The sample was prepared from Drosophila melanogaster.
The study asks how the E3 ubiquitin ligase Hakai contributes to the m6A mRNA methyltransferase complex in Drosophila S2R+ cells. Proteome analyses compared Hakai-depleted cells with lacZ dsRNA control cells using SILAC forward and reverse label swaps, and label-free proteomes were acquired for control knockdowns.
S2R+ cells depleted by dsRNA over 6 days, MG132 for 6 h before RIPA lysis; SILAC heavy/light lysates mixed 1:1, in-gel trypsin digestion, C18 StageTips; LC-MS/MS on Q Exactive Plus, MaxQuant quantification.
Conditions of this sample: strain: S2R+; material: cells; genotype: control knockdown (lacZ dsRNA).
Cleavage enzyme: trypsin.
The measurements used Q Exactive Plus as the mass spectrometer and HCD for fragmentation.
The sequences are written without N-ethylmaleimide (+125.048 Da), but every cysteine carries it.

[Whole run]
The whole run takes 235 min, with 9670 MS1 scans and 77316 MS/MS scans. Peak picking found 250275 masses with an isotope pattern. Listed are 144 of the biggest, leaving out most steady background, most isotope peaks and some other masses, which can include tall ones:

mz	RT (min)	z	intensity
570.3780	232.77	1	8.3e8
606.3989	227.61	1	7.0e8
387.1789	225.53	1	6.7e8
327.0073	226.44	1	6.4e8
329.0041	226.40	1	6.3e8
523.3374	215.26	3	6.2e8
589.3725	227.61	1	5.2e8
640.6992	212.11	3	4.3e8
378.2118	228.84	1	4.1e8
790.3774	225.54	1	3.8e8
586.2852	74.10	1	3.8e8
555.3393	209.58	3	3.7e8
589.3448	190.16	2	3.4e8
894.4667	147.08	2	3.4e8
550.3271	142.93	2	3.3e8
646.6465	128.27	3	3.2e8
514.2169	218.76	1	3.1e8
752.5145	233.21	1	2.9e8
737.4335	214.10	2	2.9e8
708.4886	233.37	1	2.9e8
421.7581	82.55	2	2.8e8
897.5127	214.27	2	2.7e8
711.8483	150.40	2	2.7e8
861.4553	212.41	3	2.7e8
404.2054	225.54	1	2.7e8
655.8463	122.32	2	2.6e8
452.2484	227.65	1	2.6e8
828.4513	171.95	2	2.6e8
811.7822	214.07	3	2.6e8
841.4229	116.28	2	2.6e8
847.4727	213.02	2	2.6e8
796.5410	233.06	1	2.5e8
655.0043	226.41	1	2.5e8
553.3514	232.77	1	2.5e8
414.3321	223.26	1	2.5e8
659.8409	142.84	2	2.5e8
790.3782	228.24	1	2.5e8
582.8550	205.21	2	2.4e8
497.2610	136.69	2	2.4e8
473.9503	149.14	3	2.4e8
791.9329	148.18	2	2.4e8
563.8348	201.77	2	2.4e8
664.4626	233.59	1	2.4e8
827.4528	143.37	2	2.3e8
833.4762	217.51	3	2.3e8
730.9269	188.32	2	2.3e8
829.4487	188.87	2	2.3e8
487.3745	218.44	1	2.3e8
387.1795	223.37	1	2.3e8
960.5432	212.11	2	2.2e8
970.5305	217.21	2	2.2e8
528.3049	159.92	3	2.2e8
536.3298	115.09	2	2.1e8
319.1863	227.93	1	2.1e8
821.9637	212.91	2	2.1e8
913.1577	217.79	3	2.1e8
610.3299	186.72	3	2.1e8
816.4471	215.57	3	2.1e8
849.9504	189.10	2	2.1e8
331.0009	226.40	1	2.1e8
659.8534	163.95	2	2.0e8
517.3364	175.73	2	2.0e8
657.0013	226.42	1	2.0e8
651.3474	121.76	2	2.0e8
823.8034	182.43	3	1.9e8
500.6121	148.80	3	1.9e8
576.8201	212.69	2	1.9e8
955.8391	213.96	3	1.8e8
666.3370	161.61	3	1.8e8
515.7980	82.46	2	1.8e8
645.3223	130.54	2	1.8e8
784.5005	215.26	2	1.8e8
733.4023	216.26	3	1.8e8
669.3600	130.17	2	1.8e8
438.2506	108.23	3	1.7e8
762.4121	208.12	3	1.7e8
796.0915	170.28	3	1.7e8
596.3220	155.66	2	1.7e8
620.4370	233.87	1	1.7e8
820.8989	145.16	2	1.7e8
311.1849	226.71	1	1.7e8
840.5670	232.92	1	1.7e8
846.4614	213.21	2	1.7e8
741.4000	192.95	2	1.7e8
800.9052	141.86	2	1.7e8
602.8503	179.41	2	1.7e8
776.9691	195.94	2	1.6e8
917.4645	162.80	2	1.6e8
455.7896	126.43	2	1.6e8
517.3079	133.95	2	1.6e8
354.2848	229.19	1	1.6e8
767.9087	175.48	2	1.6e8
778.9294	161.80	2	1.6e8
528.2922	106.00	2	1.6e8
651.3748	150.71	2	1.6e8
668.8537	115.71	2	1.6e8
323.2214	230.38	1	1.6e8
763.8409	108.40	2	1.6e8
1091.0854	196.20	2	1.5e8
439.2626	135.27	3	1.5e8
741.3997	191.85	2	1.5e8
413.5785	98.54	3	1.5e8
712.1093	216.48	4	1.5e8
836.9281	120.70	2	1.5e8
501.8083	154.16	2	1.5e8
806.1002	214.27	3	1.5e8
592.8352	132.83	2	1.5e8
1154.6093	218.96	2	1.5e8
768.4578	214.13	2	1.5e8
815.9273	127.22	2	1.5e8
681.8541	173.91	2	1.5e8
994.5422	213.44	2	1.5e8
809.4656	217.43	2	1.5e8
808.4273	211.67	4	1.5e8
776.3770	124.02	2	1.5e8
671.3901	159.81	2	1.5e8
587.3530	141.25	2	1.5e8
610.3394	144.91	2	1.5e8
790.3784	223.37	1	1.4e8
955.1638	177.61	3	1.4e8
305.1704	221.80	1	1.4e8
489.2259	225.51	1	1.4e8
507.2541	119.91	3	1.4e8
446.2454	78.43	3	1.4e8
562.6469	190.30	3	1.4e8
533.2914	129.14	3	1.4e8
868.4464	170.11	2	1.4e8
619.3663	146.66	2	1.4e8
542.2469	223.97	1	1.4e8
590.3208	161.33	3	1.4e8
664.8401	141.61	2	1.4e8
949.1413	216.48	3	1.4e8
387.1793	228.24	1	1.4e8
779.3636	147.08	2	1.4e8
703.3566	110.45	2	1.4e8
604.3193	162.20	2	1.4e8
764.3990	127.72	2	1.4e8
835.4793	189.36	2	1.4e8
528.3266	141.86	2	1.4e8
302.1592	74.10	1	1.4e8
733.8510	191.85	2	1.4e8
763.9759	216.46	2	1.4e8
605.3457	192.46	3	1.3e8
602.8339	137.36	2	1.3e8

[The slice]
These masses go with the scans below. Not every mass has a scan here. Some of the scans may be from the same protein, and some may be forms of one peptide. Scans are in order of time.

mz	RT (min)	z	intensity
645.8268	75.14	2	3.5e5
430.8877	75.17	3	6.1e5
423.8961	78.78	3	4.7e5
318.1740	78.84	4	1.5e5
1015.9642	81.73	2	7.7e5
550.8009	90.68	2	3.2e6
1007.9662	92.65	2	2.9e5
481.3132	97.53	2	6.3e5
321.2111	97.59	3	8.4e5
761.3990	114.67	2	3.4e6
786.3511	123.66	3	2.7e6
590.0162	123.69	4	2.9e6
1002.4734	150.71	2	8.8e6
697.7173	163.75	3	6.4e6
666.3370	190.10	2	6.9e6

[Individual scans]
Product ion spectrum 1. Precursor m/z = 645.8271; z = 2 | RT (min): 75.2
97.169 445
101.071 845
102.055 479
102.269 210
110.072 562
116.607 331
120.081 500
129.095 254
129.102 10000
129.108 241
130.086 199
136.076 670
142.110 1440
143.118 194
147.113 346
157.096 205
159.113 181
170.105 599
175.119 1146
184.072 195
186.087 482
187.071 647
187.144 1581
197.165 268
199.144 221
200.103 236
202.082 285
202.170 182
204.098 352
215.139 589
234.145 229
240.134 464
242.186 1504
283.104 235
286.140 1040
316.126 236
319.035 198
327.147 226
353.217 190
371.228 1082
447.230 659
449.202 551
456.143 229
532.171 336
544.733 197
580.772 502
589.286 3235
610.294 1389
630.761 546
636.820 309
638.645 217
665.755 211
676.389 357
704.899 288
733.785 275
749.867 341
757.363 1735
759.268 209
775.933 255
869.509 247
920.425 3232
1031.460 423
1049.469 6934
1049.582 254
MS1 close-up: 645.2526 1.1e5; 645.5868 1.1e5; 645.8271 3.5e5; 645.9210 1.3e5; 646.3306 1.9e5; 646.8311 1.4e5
Assignments:
ion	m/z
imm E	102.055
imm F	120.081
imm Y	136.076
y1	175.119
b2	242.186
b3-H2O	353.217
b3	371.228
y4	447.230
y9-NH3^2	580.772
y9^2	589.286
y5	610.294
p-H2O^2	636.820
y6	757.363
y7	920.425
y8-H2O	1031.460
y8	1049.469
ID: IKEYFYGNTR
Assignment confidence: very high

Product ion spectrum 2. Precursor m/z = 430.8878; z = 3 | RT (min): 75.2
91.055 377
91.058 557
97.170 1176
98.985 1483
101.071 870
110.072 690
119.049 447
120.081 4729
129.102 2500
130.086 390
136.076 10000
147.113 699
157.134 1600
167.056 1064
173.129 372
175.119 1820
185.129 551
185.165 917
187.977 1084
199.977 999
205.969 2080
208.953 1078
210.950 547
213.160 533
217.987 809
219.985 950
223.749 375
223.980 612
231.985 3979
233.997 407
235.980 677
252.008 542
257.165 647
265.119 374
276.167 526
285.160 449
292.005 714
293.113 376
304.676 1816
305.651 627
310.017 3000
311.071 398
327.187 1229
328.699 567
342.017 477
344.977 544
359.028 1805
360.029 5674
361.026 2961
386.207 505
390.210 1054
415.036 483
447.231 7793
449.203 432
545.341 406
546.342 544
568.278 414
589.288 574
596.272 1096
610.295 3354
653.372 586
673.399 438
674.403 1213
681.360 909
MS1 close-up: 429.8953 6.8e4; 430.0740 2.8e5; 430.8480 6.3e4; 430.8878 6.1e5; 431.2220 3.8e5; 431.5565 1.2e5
The same neutral mass as scan 1, at another charge and at about the same time. Recurring here: scan 1's y1, y4, y5 and y9^2.
Assignments:
ion	m/z
imm F	120.081
imm Y	136.076
y1	175.119
y2	276.167
y5^2	305.651
y3	390.210
y4	447.231
int(KEYF)	568.278
y9^2	589.288
y5	610.295
b5	681.360
ID: IKEYFYGNTR
Assignment confidence: very high

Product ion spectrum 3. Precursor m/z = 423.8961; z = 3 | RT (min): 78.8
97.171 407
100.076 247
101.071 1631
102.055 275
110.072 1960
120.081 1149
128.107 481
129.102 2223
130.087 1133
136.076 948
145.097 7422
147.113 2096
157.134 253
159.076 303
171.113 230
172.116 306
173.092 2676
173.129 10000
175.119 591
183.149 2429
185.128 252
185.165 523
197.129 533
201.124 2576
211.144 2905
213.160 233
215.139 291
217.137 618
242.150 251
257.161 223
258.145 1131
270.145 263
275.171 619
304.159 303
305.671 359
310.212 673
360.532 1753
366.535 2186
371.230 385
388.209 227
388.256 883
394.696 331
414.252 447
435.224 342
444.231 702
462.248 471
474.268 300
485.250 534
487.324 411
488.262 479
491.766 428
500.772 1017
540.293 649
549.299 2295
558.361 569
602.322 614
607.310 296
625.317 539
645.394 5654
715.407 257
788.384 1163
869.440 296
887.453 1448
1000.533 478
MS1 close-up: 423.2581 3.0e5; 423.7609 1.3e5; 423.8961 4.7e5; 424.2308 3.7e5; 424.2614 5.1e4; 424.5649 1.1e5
Assignments:
ion	m/z
imm H	110.072
imm F	120.081
y1-H2O	129.102
y1-NH3	130.087
imm Y	136.076
a2	145.097
y1	147.113
b2	173.092
a3	242.150
b3	270.145
int(PLV)	310.212
y9^3	366.535
y6^2	394.696
y7^2	444.231
y4	488.262
y8^2	500.772
y9^2	549.299
y5	625.317
y6	788.384
y7	887.453
y8	1000.533
ID: TAPLVYHFGHK
Assignment confidence: very high

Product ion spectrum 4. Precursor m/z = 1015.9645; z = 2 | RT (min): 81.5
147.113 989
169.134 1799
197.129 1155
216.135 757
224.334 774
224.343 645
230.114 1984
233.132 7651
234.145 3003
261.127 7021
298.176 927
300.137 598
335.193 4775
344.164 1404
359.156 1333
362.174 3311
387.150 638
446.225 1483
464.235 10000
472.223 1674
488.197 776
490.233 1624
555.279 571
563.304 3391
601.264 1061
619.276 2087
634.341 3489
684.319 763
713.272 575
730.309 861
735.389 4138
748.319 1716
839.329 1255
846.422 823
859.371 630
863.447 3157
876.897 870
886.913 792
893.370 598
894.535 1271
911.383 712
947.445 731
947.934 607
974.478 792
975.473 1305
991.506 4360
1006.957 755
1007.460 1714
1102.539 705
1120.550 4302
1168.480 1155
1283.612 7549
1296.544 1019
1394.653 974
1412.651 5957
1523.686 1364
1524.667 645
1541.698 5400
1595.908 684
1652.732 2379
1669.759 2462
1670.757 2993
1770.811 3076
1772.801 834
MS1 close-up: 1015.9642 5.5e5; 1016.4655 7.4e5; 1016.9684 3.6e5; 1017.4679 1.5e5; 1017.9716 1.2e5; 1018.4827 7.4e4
Assignments:
ion	m/z
y1	147.113
b2-CH4SO	197.129
y2-H2O	216.135
int(TQ)	230.114
a2	233.132
y2	234.145
b2	261.127
b3-CH4SO	298.176
y3	335.193
b3-H2O	344.164
int(TQE)	359.156
b3	362.174
int(QEE)	387.150
y4-H2O	446.225
y4	464.235
b4-H2O	472.223
int(TQEE)	488.197
b4	490.233
b5-CH4SO	555.279
y5	563.304
b5-H2O	601.264
b5	619.276
y6	634.341
b6-CH4SO	684.319
b6-H2O	730.309
y7	735.389
b6	748.319
y8-NH3	846.422
y8	863.447
y15-H2O^2	876.897
b7-H2O	893.370
b7	911.383
y9-NH3	974.478
y9	991.506
p-H2O^2	1006.957
p-NH3^2	1007.460
y10-H2O	1102.539
y10	1120.550
b9	1168.480
y11	1283.612
b10	1296.544
y12-H2O	1394.653
y12	1412.651
y13-H2O	1523.686
y13-NH3	1524.667
y13	1541.698
y14-NH3	1652.732
y14	1669.759
y14 isotope	1670.757
y15	1770.811
ID: M(ox)LTQEEYEQQTAVETSK
Assignment confidence: very high

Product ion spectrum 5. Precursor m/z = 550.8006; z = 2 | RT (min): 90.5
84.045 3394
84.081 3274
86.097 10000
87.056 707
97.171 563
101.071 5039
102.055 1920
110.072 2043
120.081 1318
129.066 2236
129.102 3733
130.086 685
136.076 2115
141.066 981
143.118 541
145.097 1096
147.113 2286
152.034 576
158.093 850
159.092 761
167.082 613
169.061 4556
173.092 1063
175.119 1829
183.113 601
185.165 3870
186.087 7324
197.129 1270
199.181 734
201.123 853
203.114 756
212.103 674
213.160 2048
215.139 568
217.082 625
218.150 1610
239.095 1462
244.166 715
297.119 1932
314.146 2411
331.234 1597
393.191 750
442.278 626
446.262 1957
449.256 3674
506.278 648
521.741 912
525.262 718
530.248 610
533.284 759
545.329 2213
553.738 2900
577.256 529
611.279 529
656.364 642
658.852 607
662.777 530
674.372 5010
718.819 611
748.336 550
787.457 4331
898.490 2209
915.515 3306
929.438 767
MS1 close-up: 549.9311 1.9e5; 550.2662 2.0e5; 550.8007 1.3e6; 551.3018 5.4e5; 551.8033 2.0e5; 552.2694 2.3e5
Assignments:
ion	m/z
imm E-H2O	84.045
imm K-NH3	84.081
imm L/I	86.097
imm Q	101.071
imm E	102.055
y1-H2O	129.102
y1-NH3	130.086
y1	147.113
a2	158.093
b2-NH3	169.061
b2	186.087
y2-NH3	201.123
y2	218.150
b3-NH3	297.119
b3	314.146
y3	331.234
y4	446.262
y8-H2O^2	449.256
y5	545.329
y6-H2O	656.364
y6	674.372
y7	787.457
y8-NH3	898.490
y8	915.515
ID: GQQIEVDLAK
Assignment confidence: very high

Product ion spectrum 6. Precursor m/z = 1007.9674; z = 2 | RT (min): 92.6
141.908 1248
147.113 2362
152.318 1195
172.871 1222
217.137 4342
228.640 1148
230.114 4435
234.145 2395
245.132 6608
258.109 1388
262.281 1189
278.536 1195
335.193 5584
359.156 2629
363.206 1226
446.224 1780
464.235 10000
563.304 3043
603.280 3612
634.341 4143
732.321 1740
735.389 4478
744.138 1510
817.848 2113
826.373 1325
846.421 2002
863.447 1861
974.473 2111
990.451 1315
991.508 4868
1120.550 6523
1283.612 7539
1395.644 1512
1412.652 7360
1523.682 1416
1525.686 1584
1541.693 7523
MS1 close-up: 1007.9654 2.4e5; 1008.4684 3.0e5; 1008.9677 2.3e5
Against scan 4, this peptide measures about 15.99 Da lighter. Shared peaks include scan 4's y6, y7, y8, y9, y10, y11, y12 and y13. Shifted by that mass: that scan's b2 to 245.132, b5 to 603.280, b6 to 732.321.
Assignments:
ion	m/z
y1	147.113
a2	217.137
int(TQ)	230.114
y2	234.145
b2	245.132
int(QE)	258.109
y3	335.193
int(TQE)	359.156
y4-H2O	446.224
y4	464.235
y5	563.304
b5	603.280
y6	634.341
b6	732.321
y7	735.389
y14-H2O^2	826.373
y8-NH3	846.421
y8	863.447
y9-NH3	974.473
y9	991.508
y10	1120.550
y11	1283.612
y12	1412.652
y13-H2O	1523.682
y13	1541.693
ID: MLTQEEYEQQTAVETSK
Assignment confidence: very high

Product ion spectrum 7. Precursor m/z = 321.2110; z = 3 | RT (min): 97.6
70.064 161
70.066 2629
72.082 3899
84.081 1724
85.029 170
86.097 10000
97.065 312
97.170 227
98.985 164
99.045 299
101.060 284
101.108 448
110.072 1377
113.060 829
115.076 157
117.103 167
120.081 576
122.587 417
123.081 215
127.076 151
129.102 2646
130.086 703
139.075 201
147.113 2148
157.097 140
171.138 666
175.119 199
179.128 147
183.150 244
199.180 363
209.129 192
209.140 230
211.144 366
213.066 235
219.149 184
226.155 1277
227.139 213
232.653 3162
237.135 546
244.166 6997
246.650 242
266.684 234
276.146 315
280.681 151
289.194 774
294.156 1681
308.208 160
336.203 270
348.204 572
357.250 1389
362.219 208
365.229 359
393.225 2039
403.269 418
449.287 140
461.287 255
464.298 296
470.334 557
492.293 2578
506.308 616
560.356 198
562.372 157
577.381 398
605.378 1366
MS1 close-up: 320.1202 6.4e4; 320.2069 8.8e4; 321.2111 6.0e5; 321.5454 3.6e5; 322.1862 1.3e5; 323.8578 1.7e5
Assignments:
ion	m/z
imm P	70.066
imm V	72.082
imm K-NH3	84.081
imm L/I	86.097
imm K	101.108
imm H	110.072
y2^2	122.587
a2	129.102
y1-NH3	130.086
y1	147.113
b2	157.097
y3^2	179.128
int(LP-CO)	183.150
int(VH-CO)	209.140
int(LP)	211.144
y2-H2O	226.155
y2-NH3	227.139
int(VH)	237.135
y2	244.166
b5^2	246.650
b3-H2O	276.146
b3	294.156
int(VHV)	336.203
y3	357.250
a4	365.229
b4	393.225
y7^2	403.269
int(HVVL)	449.287
a5	464.298
y4	470.334
b5	492.293
a6	577.381
b6	605.378
ID: GVHVVLLPK
Assignment confidence: very high

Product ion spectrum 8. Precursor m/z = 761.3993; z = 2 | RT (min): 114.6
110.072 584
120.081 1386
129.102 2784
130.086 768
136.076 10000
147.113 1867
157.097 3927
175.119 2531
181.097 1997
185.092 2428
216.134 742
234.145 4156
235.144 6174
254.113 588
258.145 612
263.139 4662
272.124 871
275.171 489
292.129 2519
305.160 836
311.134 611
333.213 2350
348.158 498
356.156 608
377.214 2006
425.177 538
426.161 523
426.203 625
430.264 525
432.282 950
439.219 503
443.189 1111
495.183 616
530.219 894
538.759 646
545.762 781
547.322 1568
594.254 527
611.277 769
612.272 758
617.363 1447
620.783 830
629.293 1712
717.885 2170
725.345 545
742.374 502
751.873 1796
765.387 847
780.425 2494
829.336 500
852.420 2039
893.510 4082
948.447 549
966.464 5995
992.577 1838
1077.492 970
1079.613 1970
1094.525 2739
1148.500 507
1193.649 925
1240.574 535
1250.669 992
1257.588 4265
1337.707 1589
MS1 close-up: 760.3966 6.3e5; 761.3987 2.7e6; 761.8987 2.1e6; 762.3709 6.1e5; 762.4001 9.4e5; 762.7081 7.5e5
Assignments:
ion	m/z
y1-H2O	129.102
y1-NH3	130.086
imm Y	136.076
y1	147.113
a2	157.097
b2	185.092
y2-H2O	216.134
y2	234.145
b3-H2O	254.113
b3	272.124
b4-H2O	311.134
y3	333.213
int(PSGN)	356.156
b5-H2O	425.177
b5-NH3	426.161
y4	432.282
b5	443.189
b6	530.219
b7-H2O	611.277
y6	617.363
b7	629.293
y14^2	717.885
b8-NH3	725.345
b8	742.374
y7	780.425
y8	893.510
y9	992.577
y10	1079.613
y11	1193.649
y12	1250.669
y13	1337.707
ID: SPSGNSVLYNAVVSK
Assignment confidence: very high

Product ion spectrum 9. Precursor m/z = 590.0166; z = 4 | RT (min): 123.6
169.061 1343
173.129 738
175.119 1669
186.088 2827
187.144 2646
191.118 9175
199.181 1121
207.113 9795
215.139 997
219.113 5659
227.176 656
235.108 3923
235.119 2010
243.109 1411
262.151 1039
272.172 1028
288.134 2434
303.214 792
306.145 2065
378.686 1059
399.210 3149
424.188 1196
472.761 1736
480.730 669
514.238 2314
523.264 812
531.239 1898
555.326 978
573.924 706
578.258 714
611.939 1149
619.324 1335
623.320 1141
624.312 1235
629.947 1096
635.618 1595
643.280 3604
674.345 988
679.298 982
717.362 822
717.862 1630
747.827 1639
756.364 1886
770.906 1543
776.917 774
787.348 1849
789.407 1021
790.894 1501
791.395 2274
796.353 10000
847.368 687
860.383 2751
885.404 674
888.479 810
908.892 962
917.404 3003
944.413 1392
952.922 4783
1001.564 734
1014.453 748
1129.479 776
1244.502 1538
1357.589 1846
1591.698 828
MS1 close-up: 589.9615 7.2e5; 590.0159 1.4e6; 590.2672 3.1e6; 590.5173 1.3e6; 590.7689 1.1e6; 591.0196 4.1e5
Assignments:
ion	m/z
y1	175.119
int(AN)	186.088
a2	191.118
int(SF-CO)	207.113
b2	219.113
int(SF)	235.108
int(PH)	235.119
int(ANG)	243.109
y2	262.151
b3-H2O	288.134
b3	306.145
y6^2	378.686
y3	399.210
y4	514.238
y13^3	531.239
y15^3	573.924
int(PHLDD)	578.258
y16^3	611.939
y17^3	635.618
y5	643.280
y11^2	679.298
y12^2	747.827
y6	756.364
y13-H2O^2	787.348
y13^2	796.353
y15^2	860.383
y7	885.404
y16-NH3^2	908.892
y16^2	917.404
y17-NH3^2	944.413
y17^2	952.922
y8	1014.453
y9	1129.479
y10	1244.502
y11	1357.589
y13	1591.698
ID: FASFANGAPHLDDEEIEDHSR
Assignment confidence: very high

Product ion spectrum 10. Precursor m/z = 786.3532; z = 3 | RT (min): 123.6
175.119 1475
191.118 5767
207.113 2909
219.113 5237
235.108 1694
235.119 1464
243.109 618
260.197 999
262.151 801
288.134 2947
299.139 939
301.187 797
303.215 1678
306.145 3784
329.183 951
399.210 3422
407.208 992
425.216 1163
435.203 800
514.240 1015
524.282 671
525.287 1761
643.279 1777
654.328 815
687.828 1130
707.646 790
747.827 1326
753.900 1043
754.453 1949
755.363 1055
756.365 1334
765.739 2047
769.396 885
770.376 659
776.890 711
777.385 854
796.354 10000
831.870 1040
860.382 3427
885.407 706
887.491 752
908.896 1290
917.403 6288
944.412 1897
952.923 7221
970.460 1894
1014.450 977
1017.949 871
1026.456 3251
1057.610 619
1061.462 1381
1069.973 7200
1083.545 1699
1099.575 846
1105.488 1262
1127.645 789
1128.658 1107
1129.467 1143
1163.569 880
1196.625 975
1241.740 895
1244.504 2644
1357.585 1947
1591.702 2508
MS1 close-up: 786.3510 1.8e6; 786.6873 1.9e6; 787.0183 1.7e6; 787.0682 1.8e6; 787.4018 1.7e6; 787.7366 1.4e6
Same neutral mass as scan 9, in a different charge state and at about the same time. Shared peaks include scan 9's y10, y11, y12^2, y13, y13^2, y15^2, y16^2 and y17^2.
Assignments:
ion	m/z
y1	175.119
a2	191.118
int(SF-CO)	207.113
b2	219.113
int(SF)	235.108
int(PH)	235.119
int(ANG)	243.109
y2	262.151
b3-H2O	288.134
b3	306.145
y3	399.210
b4-H2O	435.203
y4	514.240
y5	643.279
y12^2	747.827
y6	756.365
y13^2	796.354
y14^2	831.870
y15^2	860.382
y7	885.407
y16-NH3^2	908.896
y16^2	917.403
y17-NH3^2	944.412
y17^2	952.923
y8	1014.450
y18-NH3^2	1017.949
y18^2	1026.456
y19-NH3^2	1061.462
y19^2	1069.973
y20^2	1105.488
y9	1129.467
y10	1244.504
y11	1357.585
y13	1591.702
ID: FASFANGAPHLDDEEIEDHSR
Assignment confidence: very high
Apparently also in the isolation window: RVEQQEAELIEM(ox)QDLLDKR, 3+, precursor 787.07. Ions: y2 303.215, b6 770.376, y7 887.491, b8 970.460, b9 1083.545, y9 1163.569, b10 1196.625

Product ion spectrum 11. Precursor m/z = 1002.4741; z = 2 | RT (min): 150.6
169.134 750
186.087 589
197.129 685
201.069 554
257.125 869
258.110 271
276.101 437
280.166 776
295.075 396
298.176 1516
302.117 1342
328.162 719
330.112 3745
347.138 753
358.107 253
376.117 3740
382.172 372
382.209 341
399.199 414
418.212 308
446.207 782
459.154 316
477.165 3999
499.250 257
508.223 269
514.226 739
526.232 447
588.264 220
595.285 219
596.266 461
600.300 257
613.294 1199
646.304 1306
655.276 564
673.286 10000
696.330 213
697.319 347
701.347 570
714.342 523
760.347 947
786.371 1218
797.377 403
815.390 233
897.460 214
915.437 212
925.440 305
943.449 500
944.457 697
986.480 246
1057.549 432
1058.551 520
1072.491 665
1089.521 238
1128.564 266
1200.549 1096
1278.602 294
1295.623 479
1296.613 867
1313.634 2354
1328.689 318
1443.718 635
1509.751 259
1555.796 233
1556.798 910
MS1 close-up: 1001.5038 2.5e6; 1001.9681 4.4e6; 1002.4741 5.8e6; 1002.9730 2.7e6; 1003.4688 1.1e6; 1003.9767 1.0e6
Assignments: no ion series assigned
ID: no peptide assigned
Seems to contain ions of: GAM(ox)AVIDGNVLAINPGEDTK, 2+, precursor 1001.00. Ions: b3 276.101, b4 347.138, b5 446.207, y6 646.304, y7 760.347, b10 944.457, y10 1057.549, y15 1555.796

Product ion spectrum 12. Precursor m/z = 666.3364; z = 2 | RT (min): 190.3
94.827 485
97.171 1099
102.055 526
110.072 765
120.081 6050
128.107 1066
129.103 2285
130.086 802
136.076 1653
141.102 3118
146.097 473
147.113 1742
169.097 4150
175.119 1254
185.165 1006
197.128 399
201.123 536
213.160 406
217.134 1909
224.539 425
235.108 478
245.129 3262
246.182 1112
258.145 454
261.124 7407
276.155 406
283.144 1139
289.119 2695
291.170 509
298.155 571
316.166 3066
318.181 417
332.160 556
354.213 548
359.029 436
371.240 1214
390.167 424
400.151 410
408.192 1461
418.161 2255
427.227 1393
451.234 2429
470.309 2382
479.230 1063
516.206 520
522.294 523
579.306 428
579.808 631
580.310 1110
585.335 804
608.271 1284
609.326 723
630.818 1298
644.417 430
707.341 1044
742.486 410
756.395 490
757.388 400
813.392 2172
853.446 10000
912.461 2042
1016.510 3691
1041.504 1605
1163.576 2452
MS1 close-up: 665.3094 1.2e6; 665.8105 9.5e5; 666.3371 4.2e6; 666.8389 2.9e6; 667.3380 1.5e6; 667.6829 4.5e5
Assignments:
ion	m/z
imm E	102.055
imm F	120.081
y1-H2O	129.103
y1-NH3	130.086
imm Y	136.076
a2	141.102
y1	147.113
b2	169.097
int(PF-CO)	217.134
int(FS)	235.108
int(PF)	245.129
y2	246.182
int(YP)	261.124
b3-H2O	298.155
b3	316.166
int(PFS)	332.160
int(PFY)	408.192
y7^2	427.227
a4	451.234
b4	479.230
y4	522.294
int(PFSFE)	608.271
y5	609.326
y10^2	630.818
int(PFSFEV)	707.341
y6	756.395
y7	853.446
y8	1016.510
y9	1163.576
ID: APFYPFSFEVK
Assignment confidence: very high

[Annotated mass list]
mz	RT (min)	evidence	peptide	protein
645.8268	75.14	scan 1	IKEYFYGNTR	cbc
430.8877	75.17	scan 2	IKEYFYGNTR	cbc
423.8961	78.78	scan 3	TAPLVYHFGHK	cbc
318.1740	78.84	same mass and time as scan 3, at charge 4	TAPLVYHFGHK	cbc
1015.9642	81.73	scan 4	M(ox)LTQEEYEQQTAVETSK	Nemp
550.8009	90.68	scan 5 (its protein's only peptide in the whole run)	GQQIEVDLAK	Akap200 (or a close relative) (rests on one peptide)
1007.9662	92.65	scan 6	MLTQEEYEQQTAVETSK	Nemp
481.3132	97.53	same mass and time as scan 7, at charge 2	GVHVVLLPK	cbc
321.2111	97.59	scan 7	GVHVVLLPK	cbc
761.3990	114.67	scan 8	SPSGNSVLYNAVVSK	cbc
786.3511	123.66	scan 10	FASFANGAPHLDDEEIEDHSR	Nemp
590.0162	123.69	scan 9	FASFANGAPHLDDEEIEDHSR	Nemp
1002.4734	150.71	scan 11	unknown	-
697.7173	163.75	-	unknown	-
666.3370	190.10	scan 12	APFYPFSFEVK	cbc

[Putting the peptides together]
- Scans 1, 2, 3, 7, 8 and 12: 5 peptides of Protein CLP1 homolog (cbc, Q7K284). These scans cover residues 176-201, 268-276 and 296-316 of its 423 residues.
- Scans 4, 6, 9 and 10: 2 peptides of Nuclear envelope integral membrane protein (Nemp, Q9VXD6). These scans cover residues 318-334 and 363-383 of its 454 residues.